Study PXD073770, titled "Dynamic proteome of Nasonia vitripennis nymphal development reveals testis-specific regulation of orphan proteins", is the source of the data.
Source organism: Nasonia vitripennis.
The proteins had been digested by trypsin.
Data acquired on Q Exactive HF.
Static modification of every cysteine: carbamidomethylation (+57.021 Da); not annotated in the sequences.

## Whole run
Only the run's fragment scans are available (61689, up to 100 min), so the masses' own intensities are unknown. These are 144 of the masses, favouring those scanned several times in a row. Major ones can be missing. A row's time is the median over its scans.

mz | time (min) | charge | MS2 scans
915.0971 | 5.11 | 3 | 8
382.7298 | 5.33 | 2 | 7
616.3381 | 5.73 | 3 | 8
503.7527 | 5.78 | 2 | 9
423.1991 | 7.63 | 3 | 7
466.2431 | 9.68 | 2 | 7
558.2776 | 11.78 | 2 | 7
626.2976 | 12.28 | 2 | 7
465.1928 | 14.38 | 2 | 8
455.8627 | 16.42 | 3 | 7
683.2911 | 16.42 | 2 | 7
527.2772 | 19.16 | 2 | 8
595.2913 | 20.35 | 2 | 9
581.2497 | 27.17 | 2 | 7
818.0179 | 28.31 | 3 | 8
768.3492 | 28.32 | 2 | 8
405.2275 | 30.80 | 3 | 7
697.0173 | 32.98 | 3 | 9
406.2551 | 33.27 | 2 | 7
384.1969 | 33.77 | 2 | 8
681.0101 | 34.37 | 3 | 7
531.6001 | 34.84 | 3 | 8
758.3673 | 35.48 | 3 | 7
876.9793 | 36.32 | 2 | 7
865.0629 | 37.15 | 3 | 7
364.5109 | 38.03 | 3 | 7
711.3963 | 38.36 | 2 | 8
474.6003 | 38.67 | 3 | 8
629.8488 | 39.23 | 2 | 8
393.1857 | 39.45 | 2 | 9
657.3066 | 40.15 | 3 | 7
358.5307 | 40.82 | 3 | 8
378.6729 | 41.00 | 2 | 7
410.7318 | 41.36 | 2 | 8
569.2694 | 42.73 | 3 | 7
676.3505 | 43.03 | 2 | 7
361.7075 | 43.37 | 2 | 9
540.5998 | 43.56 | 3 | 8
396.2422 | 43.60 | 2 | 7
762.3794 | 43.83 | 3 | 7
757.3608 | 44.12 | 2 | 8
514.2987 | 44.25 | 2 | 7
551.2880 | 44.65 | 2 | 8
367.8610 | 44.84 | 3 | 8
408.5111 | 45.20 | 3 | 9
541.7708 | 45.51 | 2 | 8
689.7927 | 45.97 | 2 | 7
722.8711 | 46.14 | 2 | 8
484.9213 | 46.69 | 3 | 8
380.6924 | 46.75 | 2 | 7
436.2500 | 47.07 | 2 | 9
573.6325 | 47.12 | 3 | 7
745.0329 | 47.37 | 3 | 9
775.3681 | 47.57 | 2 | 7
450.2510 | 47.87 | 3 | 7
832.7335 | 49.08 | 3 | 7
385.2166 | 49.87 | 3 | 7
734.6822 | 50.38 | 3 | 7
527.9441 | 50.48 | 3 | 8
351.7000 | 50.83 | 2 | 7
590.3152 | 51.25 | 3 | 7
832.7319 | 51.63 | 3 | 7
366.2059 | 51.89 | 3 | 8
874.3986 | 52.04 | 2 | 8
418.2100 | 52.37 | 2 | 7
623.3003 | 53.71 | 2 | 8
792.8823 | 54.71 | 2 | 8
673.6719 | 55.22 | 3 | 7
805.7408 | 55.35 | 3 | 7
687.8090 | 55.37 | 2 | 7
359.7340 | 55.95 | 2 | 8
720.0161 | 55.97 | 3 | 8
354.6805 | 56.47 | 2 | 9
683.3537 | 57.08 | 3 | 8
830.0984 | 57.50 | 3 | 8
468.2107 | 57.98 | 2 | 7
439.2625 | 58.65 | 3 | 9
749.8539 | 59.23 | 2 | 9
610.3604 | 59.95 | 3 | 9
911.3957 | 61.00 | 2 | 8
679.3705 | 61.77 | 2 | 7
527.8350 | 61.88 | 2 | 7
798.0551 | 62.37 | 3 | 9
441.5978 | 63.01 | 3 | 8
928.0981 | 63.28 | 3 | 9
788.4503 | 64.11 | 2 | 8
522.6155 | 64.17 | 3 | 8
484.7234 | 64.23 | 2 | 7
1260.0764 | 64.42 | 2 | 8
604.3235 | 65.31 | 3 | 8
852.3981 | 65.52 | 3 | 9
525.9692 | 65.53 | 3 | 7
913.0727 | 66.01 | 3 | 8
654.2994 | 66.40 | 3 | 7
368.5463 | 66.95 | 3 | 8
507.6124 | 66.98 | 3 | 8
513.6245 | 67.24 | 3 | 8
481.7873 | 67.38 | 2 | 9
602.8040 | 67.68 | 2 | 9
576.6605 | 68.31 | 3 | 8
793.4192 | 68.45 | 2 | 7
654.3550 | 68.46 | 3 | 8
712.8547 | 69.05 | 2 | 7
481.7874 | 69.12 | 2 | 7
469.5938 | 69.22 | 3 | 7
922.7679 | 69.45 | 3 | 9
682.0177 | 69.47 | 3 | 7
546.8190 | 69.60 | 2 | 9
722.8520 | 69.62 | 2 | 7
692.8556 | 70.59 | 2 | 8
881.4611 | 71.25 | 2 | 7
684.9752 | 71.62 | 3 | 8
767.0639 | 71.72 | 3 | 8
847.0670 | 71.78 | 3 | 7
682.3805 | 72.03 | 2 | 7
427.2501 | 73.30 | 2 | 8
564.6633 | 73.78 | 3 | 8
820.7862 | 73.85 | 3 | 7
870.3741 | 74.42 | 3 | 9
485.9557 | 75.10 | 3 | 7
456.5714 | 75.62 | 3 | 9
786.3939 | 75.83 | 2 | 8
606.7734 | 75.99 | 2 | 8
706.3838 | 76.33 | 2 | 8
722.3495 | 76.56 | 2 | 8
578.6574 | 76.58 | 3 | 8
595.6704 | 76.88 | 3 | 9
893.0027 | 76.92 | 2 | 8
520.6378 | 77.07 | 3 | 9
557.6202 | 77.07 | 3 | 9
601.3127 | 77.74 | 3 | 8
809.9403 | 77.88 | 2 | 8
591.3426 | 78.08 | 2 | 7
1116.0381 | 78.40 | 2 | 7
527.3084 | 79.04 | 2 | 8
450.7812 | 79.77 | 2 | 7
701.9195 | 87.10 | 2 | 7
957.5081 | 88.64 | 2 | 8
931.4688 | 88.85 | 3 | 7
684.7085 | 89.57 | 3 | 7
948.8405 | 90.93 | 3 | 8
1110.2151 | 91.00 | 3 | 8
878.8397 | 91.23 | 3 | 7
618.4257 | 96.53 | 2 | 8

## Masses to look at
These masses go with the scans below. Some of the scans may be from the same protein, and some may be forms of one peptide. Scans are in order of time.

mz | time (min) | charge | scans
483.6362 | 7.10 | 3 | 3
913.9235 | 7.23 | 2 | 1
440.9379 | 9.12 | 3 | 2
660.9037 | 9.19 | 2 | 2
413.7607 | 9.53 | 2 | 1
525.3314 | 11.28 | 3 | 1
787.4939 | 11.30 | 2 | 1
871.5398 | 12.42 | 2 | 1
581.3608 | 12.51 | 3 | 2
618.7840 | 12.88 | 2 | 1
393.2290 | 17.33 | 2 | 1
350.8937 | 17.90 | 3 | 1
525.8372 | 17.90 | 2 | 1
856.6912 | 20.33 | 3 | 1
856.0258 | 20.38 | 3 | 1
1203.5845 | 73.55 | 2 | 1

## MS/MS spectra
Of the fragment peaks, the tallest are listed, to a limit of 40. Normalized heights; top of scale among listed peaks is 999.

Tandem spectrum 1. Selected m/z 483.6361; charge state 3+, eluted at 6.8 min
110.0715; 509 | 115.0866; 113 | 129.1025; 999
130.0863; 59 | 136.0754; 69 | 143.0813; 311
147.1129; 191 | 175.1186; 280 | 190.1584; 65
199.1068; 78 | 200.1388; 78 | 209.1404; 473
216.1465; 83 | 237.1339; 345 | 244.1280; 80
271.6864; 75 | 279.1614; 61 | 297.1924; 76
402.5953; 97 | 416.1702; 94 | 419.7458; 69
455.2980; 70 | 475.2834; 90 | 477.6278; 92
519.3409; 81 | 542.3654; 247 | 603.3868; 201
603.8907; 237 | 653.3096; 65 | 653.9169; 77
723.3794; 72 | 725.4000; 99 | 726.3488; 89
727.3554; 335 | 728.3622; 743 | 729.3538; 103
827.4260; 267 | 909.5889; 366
Assignment: AATPAKPAAKPVAKK
Probability: 0.90
Alternatives: none in contention
Protein: Uncharacterized protein (100117990, A0A7M7HCH8)
Fragment annotation:
129.1025: y1-H2O
909.5889: y9
143.0813: b2
542.3654: y5
603.8907: y12^2 iso1
603.3868: y12^2
147.1129: y1
115.0866: a2
402.5953: y12^3
477.6278: prec-H2O^3
519.3409: y10^2
244.1280: b3
653.9169: y13^2
297.1924: internal PAK
271.6864: y5^2
455.2980: y9^2
130.0863: y1-NH3

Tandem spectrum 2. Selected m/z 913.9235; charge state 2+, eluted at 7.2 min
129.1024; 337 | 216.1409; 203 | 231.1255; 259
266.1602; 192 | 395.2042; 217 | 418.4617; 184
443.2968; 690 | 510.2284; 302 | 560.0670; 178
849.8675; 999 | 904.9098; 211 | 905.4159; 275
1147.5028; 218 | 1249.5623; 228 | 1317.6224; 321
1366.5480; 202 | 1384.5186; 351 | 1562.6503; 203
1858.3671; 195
Assignment: KHEDGEEEAEETPAKK
Probability: 0.90
Alternatives: none in contention
Protein: Uncharacterized protein (100117990, A0A7M7HCH8)
Fragment annotation:
849.8675: y15^2
443.2968: y4
129.1024: y1-H2O
1317.6224: y12
510.2284: b4
905.4159: prec-NH3^2
395.2042: b3
904.9098: prec-H2O^2
1366.5480: b12-H2O
266.1602: b2

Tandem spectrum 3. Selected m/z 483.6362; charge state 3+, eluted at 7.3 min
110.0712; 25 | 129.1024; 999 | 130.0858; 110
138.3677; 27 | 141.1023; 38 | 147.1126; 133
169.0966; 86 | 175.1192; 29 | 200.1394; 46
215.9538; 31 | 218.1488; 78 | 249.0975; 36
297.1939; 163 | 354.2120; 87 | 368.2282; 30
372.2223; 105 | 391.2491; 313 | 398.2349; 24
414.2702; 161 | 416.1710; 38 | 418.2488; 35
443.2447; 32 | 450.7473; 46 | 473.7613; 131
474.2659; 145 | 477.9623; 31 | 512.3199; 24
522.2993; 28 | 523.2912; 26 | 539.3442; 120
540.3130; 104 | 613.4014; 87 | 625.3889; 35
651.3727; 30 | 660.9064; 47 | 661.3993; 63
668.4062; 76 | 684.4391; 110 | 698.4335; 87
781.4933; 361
Assignment: KAATPAKPAAKPVAK
Probability: 0.99
Alternatives: none in contention
Protein: Uncharacterized protein (100117990, A0A7M7HCH8)
Fragment annotation:
129.1024: y1-H2O
781.4933: y8
391.2491: y8^2
297.1939: internal PAK
414.2702: y4
147.1126: y1
539.3442: y11^2
130.0858: y1-NH3
684.4391: y7
372.2223: b4
540.3130: b6
354.2120: b4-H2O
613.4014: y6
169.0966: internal PA
218.1488: y2
668.4062: b7
660.9064: y14^2
200.1394: b2
141.1023: internal PA-CO
625.3889: y13^2
477.9623: prec-NH3^3
368.2282: internal AKPA
651.3727: b7-NH3
522.2993: b6-H2O
523.2912: b6-NH3
512.3199: a6

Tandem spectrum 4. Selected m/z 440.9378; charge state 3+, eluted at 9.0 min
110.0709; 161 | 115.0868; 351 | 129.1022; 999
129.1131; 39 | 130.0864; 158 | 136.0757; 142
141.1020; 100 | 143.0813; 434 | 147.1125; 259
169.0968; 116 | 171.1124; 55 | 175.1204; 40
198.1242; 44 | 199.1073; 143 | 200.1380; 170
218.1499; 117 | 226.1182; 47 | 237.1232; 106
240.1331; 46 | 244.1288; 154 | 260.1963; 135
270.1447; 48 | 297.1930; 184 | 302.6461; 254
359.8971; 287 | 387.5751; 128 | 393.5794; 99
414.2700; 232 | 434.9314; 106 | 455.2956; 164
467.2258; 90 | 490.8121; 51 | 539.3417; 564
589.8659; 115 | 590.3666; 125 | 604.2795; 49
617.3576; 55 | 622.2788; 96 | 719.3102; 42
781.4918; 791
Relative to scan 1, the neutral mass is about 128.09 Da lighter. The peaks in common include that scan's b2, b3 and y1. Moved by the same mass, divided by the ion's charge: scan 1's y5 to 414.2700 (y4 here), y9 to 781.4918 (y8 here), y10^2 to 455.2956 (y9^2 here), y12^2 to 539.3417 (y11^2 here), y12^3 to 359.8971 (y11^3 here).
Assignment: AATPAKPAAKPVAK
Probability: 0.99
Alternatives: none in contention
Protein: Uncharacterized protein (100117990, A0A7M7HCH8)
Fragment annotation:
129.1022: y1-H2O
781.4918: y8
539.3417: y11^2
143.0813: b2
115.0868: a2
359.8971: y11^3
147.1125: y1
414.2700: y4
297.1930: internal PAK
200.1380: y2-H2O
455.2956: y9^2
130.0864: y1-NH3
244.1288: b3
199.1073: internal TP
590.3666: y12^2 iso1
218.1499: y2
169.0968: internal PA
589.8659: y12^2
434.9314: prec-H2O^3
141.1020: internal PA-CO
393.5794: y12^3
171.1124: internal VA
490.8121: y10^2
270.1447: internal ATP
226.1182: b3-H2O
240.1331: internal PAA

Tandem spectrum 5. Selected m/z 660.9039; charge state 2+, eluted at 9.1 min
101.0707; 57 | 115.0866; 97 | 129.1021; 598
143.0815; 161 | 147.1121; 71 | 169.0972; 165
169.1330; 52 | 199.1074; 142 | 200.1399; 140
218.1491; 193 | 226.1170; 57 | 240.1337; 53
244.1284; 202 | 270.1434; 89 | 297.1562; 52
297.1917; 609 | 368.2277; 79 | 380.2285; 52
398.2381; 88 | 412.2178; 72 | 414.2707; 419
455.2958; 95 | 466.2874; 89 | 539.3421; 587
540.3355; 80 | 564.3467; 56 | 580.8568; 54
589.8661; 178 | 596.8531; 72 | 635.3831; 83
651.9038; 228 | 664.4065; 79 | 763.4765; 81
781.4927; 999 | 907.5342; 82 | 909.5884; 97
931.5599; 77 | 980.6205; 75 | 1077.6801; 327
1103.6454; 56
The same neutral mass as scan 4, in a different charge state and at about the same time. Shared peaks include scan 4's b3, y1, y2, y4, y8, y9^2, y11^2 and y12^2.
Assignment: AATPAKPAAKPVAK
Probability: 0.99
Alternatives: none in contention
Protein: Uncharacterized protein (100117990, A0A7M7HCH8)
Fragment annotation:
781.4927: y8
297.1917: internal PAK
129.1021: y1-H2O
539.3421: y11^2
414.2707: y4
1077.6801: y11
651.9038: prec-H2O^2
244.1284: b3
218.1491: y2
589.8661: y12^2
169.0972: internal PA
143.0815: b2
199.1074: internal TP
200.1399: y2-H2O
115.0866: a2
909.5884: y9
455.2958: y9^2
270.1434: internal ATP
398.2381: internal TPAK
907.5342: b10
368.2277: internal AKPA
980.6205: y10
412.2178: b5
147.1121: y1
226.1170: b3-H2O
564.3467: internal PAAKPV
1103.6454: b12
580.8568: y12-H2O^2
240.1337: internal PAA

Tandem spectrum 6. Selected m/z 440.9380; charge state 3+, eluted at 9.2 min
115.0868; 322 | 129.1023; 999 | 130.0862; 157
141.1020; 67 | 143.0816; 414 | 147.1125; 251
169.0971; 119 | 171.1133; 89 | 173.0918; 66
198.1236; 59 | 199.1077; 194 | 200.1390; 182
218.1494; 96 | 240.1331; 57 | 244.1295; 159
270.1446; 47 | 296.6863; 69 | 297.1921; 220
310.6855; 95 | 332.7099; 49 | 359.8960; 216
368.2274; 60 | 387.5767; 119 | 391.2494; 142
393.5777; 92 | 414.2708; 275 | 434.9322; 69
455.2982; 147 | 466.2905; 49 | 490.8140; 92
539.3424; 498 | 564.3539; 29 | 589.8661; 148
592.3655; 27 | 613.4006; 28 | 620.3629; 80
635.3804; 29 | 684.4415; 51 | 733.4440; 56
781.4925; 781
The same precursor as scan 4 and at about the same time. The peaks in common include scan 4's y4, y8, y9^2, y10^2, y11^2, y11^3, y12^2 and y12^3.
Assignment: AATPAKPAAKPVAK
Probability: 0.99
Alternatives: none in contention
Protein: Uncharacterized protein (100117990, A0A7M7HCH8)
Fragment annotation:
129.1023: y1-H2O
781.4925: y8
539.3424: y11^2
143.0816: b2
115.0868: a2
414.2708: y4
147.1125: y1
297.1921: internal PAK
359.8960: y11^3
199.1077: internal TP
200.1390: y2-H2O
244.1295: b3
130.0862: y1-NH3
589.8661: y12^2
455.2982: y9^2
391.2494: y8^2
169.0971: internal PA
218.1494: y2
490.8140: y10^2
393.5777: y12^3
171.1133: internal VA
434.9322: prec-H2O^3
141.1020: internal PA-CO
173.0918: internal AT
368.2274: internal AKPA
240.1331: internal PAA
684.4415: y7
270.1446: internal ATP
564.3539: internal PAAKPV
613.4006: y6

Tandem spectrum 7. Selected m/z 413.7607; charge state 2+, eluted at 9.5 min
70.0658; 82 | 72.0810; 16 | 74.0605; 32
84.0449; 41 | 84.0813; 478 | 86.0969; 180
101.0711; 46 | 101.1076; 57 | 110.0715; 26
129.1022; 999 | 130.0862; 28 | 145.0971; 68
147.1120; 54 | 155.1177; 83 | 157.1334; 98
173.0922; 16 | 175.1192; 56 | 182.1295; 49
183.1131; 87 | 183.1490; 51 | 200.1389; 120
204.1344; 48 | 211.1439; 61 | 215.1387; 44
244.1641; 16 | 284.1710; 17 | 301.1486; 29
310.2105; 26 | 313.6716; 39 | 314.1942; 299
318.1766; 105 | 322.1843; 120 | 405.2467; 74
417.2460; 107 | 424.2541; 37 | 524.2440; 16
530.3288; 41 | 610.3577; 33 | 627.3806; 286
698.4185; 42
Assignment: KAPLVNGK
Probability: 0.99
Alternatives: none in contention
Protein: Uncharacterized protein (100117990, A0A7M7HCH8)
Fragment annotation:
129.1022: y1-H2O
84.0813: immonium K-NH3
314.1942: y6^2
627.3806: y6
86.0969: immonium L/I
200.1389: b2
417.2460: y4
318.1766: y3
183.1131: b2-NH3
70.0658: immonium P
405.2467: prec-NH3^2
211.1439: internal PL
101.1076: a1
147.1120: y1
183.1490: internal PL-CO
182.1295: b2-H2O
204.1344: y2
698.4185: y7
530.3288: y5
424.2541: internal PLVN
610.3577: y6-NH3
301.1486: y3-NH3
130.0862: y1-NH3
310.2105: internal PLV
72.0810: immonium V

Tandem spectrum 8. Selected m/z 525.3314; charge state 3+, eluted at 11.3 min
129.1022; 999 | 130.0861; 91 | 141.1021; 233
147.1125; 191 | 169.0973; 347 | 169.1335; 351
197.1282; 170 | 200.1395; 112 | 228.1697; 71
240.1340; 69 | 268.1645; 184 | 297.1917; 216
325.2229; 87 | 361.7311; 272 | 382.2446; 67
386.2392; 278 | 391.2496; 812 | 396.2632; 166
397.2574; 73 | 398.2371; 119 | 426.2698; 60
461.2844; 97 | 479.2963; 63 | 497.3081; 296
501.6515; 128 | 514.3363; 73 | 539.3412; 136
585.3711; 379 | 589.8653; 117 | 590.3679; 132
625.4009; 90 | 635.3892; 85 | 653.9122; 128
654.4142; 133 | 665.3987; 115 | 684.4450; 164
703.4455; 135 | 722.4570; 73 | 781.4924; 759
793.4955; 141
Assignment: APVKTPAKPVAKPAAK
Probability: 0.99
Alternatives: none in contention
Protein: Uncharacterized protein (100117990, A0A7M7HCH8)
Fragment annotation:
129.1022: y1-H2O
391.2496: y8^2
781.4924: y8
585.3711: y6
169.1335: internal PV-CO
169.0973: b2
497.3081: b5
386.2392: y4
141.1021: a2
297.1917: internal PAK
147.1125: y1
268.1645: b3
197.1282: internal PV
396.2632: b4
684.4450: y7
793.4955: b8
539.3412: y11^2
703.4455: y14^2
654.4142: y13^2 iso1
590.3679: y12^2 iso1
653.9122: y13^2
501.6515: y15^3
398.2371: internal KTPA
589.8653: y12^2
665.3987: b7
200.1395: y2-H2O
130.0861: y1-NH3
325.2229: internal PVK
514.3363: y5
228.1697: internal VK
240.1340: internal PAA
479.2963: b5-H2O
426.2698: internal PVKT

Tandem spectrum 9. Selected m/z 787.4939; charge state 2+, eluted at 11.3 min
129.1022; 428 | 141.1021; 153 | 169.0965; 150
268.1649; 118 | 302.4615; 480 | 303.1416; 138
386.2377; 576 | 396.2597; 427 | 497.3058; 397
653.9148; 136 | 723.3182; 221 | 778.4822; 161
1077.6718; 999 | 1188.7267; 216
Same neutral mass as scan 8, at another charge and at about the same time. Shared peaks include that scan's b2, b3, b4, b5, y4 and y13^2.
Assignment: APVKTPAKPVAKPAAK
Probability: 0.90
Alternatives: none in contention
Protein: Uncharacterized protein (100117990, A0A7M7HCH8)
Fragment annotation:
1077.6718: y11
386.2377: y4
129.1022: y1-H2O
396.2597: b4
497.3058: b5
778.4822: prec-H2O^2
141.1021: a2
169.0965: b2
653.9148: y13^2
268.1649: b3

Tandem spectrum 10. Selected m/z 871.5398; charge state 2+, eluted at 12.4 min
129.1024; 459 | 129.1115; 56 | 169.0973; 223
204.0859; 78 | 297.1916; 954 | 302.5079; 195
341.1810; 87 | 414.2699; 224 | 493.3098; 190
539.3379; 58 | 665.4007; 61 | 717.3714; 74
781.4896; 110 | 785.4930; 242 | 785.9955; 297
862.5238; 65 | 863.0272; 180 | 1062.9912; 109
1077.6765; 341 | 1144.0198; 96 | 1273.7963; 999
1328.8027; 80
Assignment: ATPAKPVPAKPAAKPVAK
Probability: 0.90
Alternatives: none in contention
Protein: Uncharacterized protein (100117990, A0A7M7HCH8)
Fragment annotation:
1273.7963: y13
297.1916: internal PAK
129.1024: y1-H2O
1077.6765: y11
785.9955: y16^2 iso1
785.4930: y16^2
414.2699: y4
169.0973: internal PA
493.3098: internal PAKPV
863.0272: prec-NH3^2
781.4896: y8
341.1810: b4
1328.8027: b14
862.5238: prec-H2O^2
665.4007: b7
539.3379: y11^2

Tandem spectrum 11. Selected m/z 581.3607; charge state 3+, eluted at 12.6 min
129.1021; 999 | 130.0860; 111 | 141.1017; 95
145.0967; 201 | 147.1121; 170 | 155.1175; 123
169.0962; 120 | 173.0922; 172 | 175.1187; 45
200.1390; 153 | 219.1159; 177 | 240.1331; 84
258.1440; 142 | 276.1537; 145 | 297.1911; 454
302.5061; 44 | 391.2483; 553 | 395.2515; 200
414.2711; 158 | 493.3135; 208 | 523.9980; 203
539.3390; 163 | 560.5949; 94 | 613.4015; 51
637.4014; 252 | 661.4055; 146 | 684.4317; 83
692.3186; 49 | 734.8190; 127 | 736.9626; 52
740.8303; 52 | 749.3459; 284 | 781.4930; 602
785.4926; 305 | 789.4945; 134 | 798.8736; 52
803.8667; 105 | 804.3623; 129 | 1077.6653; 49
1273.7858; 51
Same neutral mass as scan 10, in a different charge state and at about the same time. Recurring here: that scan's y4, y8, y11, y11^2, y13 and y16^2.
Assignment: ATPAKPVPAKPAAKPVAK
Probability: 0.99
Alternatives: none in contention
Protein: Uncharacterized protein (100117990, A0A7M7HCH8)
Fragment annotation:
129.1021: y1-H2O
781.4930: y8
391.2483: y8^2
297.1911: internal PAK
785.4926: y16^2
637.4014: y13^2
493.3135: internal PAKPV
523.9980: y16^3
145.0967: a2
173.0922: b2
147.1121: y1
539.3390: y11^2
414.2711: y4
200.1390: y2-H2O
789.4945: b17-H2O^2
169.0962: internal PA
130.0860: y1-NH3
141.1017: internal PA-CO
240.1331: internal PAA
684.4317: y7
736.9626: y15^2
613.4015: y6
1273.7858: y13
1077.6653: y11

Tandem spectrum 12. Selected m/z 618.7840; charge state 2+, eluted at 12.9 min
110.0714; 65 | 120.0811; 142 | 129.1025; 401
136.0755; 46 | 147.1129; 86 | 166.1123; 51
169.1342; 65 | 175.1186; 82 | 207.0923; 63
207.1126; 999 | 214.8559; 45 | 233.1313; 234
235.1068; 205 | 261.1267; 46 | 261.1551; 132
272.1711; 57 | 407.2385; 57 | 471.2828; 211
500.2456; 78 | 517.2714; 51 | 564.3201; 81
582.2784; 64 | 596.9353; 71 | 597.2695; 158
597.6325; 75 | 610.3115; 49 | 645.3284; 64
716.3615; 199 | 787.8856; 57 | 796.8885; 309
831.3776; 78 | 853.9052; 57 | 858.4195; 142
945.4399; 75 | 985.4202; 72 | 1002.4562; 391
Assignment: SFGNDAQQQNK
Probability: 0.99
Alternatives: none in contention
Protein: Uncharacterized protein (100117990, A0A7M7HCH8)
Fragment annotation:
207.1126: a2
129.1025: y1-H2O
1002.4562: y9
235.1068: b2
716.3615: y6
120.0811: immonium F
261.1551: y2
147.1129: y1
500.2456: y4-NH3
945.4399: y8
645.3284: y5
517.2714: y4

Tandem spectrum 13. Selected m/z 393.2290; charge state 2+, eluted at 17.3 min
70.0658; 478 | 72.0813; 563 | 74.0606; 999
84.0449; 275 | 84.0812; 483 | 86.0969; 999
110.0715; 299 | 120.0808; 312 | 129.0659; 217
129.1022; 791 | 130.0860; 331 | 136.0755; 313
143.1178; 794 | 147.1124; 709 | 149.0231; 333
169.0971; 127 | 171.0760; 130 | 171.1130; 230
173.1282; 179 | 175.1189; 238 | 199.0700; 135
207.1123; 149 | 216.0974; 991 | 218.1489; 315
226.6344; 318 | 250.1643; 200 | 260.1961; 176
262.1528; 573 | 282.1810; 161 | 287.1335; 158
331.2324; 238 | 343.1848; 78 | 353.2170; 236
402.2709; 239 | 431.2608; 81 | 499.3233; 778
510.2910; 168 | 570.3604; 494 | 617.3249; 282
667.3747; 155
Assignment: TNAPALAK
Probability: 0.99
Alternatives: none in contention
Protein: Uncharacterized protein (100117990, A0A7M7HCH8)
Fragment annotation:
86.0969: immonium L/I
74.0606: a1
216.0974: b2
129.1022: y1-H2O
499.3233: y5
147.1124: y1
570.3604: y6
84.0812: immonium K-NH3
70.0658: immonium P
130.0860: y1-NH3
218.1489: y2
402.2709: y4
331.2324: y3
353.2170: internal APAL
250.1643: y5^2
282.1810: internal PAL
287.1335: b3
667.3747: y7-NH3
199.0700: b2-NH3
169.0971: internal AP

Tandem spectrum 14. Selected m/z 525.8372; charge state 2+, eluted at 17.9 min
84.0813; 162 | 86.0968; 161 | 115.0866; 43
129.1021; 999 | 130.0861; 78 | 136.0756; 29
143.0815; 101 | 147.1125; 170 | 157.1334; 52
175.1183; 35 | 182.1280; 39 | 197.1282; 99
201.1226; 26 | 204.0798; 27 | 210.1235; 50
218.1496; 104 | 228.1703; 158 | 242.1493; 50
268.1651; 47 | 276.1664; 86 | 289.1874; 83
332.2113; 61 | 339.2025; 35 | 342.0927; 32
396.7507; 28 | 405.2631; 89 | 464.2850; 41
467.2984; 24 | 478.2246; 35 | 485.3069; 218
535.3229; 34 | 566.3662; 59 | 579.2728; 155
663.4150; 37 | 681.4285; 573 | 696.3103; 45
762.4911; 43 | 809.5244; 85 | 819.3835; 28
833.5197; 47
Assignment: AAVKPVPVAAK
Probability: 0.99
Alternatives: none in contention
Protein: Uncharacterized protein (100117990, A0A7M7HCH8)
Fragment annotation:
129.1021: y1-H2O
681.4285: y7
485.3069: y5
147.1125: y1
84.0813: immonium K-NH3
228.1703: internal VK
218.1496: y2
143.0815: b2
197.1282: internal PV
405.2631: y8^2
809.5244: y8
289.1874: y3
130.0861: y1-NH3
332.2113: b7^2
566.3662: b6
242.1493: b3
268.1651: internal PVA
833.5197: b9
762.4911: b8
115.0866: a2
464.2850: internal PVPVA
663.4150: b7
339.2025: internal PVAA
535.3229: internal PVPVAA
396.7507: y8-NH3^2
201.1226: y2-NH3
467.2984: b5

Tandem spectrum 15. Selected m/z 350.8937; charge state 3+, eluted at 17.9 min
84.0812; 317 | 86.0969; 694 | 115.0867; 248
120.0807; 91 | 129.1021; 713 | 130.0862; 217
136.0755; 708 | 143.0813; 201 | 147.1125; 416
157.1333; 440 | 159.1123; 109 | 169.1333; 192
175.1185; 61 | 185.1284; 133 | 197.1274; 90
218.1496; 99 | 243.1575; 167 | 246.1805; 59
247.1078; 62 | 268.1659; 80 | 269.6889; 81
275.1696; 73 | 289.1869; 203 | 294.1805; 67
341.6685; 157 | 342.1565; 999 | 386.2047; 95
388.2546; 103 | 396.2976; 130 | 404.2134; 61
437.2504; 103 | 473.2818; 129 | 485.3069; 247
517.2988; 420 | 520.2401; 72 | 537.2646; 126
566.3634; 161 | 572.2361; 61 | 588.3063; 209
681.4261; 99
The same neutral mass as scan 14, at another charge and at about the same time. Recurring here: that scan's b2, b6, y1, y2, y3, y5 and y7.
Assignment: AAVKPVPVAAK
Probability: 0.99
Alternatives: none in contention
Protein: Uncharacterized protein (100117990, A0A7M7HCH8)
Fragment annotation:
129.1021: y1-H2O
147.1125: y1
84.0812: immonium K-NH3
115.0867: a2
485.3069: y5
130.0862: y1-NH3
289.1869: y3
143.0813: b2
243.1575: y5^2
566.3634: b6
388.2546: y4
218.1496: y2
681.4261: y7
268.1659: internal PVA
275.1696: b6-NH3^2
294.1805: internal PVP

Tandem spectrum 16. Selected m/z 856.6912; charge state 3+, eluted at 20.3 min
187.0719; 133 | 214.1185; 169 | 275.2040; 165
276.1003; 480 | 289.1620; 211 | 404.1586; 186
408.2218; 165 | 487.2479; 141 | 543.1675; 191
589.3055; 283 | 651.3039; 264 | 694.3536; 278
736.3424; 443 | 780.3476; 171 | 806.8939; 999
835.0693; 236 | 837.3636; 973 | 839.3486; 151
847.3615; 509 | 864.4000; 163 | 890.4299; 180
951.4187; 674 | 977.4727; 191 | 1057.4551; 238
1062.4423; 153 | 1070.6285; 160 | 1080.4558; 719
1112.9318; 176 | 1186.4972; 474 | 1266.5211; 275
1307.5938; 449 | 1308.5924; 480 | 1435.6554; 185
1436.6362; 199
Assignment: GGVQNGDKDGEENGEENGEENGGFK with an M+2 precursor
Probability: 0.85
Alternatives: none in contention
Protein: Uncharacterized protein (100117990, A0A7M7HCH8)
Fragment annotation:
837.3636: y8
1080.4558: y10
951.4187: y9
1186.4972: b12
1266.5211: y12
651.3039: y6
1057.4551: b11
1112.9318: y21^2
780.3476: y7
214.1185: b3
408.2218: y4
1062.4423: y10-H2O
839.3486: y16-H2O^2
187.0719: internal GE

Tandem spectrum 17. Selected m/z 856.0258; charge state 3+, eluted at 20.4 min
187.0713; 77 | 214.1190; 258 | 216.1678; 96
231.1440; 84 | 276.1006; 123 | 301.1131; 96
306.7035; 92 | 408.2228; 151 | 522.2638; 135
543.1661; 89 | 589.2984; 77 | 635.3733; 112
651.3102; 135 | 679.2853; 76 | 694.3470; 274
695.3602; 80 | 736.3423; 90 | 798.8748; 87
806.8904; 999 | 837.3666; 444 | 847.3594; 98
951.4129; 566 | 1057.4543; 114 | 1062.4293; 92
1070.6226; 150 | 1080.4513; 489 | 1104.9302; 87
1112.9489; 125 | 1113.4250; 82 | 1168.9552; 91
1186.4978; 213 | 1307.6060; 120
Assignment: GGVQNGDKDGEENGEENGEENGGFK
Probability: 0.90
Alternatives: none in contention
Protein: Uncharacterized protein (100117990, A0A7M7HCH8)
Fragment annotation:
951.4129: y9
1080.4513: y10
837.3666: y8
214.1190: b3
1186.4978: b12
408.2228: y4
522.2638: y5
651.3102: y6
1112.9489: y21^2
1057.4543: b11
301.1131: internal ENG
187.0713: internal GE
679.2853: b14^2

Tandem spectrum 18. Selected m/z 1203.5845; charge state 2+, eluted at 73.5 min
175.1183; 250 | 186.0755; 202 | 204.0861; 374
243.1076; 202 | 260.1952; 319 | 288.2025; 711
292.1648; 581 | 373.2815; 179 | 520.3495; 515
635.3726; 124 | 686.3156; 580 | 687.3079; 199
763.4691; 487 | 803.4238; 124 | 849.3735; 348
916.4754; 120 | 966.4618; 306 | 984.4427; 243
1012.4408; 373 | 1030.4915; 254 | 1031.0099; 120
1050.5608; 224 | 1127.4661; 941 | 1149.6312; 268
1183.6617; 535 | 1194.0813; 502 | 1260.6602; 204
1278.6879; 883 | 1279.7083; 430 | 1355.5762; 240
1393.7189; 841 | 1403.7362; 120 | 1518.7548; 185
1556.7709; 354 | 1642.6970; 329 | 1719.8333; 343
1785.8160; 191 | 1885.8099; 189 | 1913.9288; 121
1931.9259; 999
Assignment: unassigned

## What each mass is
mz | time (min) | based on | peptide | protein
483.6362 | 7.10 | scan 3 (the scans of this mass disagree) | KAATPAKPAAKPVAK | Uncharacterized protein (A0A7M7HCH8)
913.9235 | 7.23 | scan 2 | KHEDGEEEAEETPAKK | Uncharacterized protein (A0A7M7HCH8)
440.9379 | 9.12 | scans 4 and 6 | AATPAKPAAKPVAK | Uncharacterized protein (A0A7M7HCH8)
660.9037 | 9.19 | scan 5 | AATPAKPAAKPVAK | Uncharacterized protein (A0A7M7HCH8)
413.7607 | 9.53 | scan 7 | KAPLVNGK | Uncharacterized protein (A0A7M7HCH8)
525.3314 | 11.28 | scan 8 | APVKTPAKPVAKPAAK | Uncharacterized protein (A0A7M7HCH8)
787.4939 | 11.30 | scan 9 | APVKTPAKPVAKPAAK | Uncharacterized protein (A0A7M7HCH8)
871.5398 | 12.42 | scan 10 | ATPAKPVPAKPAAKPVAK | Uncharacterized protein (A0A7M7HCH8)
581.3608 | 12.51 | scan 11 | ATPAKPVPAKPAAKPVAK | Uncharacterized protein (A0A7M7HCH8)
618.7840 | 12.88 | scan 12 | SFGNDAQQQNK | Uncharacterized protein (A0A7M7HCH8)
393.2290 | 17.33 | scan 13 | TNAPALAK | Uncharacterized protein (A0A7M7HCH8)
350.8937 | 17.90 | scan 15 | AAVKPVPVAAK | Uncharacterized protein (A0A7M7HCH8)
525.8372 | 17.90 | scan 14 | AAVKPVPVAAK | Uncharacterized protein (A0A7M7HCH8)
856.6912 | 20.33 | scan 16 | GGVQNGDKDGEENGEENGEENGGFK with an M+2 precursor | Uncharacterized protein (A0A7M7HCH8)
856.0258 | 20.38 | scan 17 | GGVQNGDKDGEENGEENGEENGGFK | Uncharacterized protein (A0A7M7HCH8)
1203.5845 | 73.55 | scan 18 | not assigned | -

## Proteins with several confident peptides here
- Scans 1, 2, 3, 4, 5, 6, 7, 8, 9, 10, 11, 12, 13, 14, 15, 16 and 17: 11 peptides of Uncharacterized protein (100117990, A0A7M7HCH8). These scans cover residues 33-40, 84-91, 160-175, 233-243, 262-279, 298-313, 505-520, 532-556 and 668-678 of its 684 residues.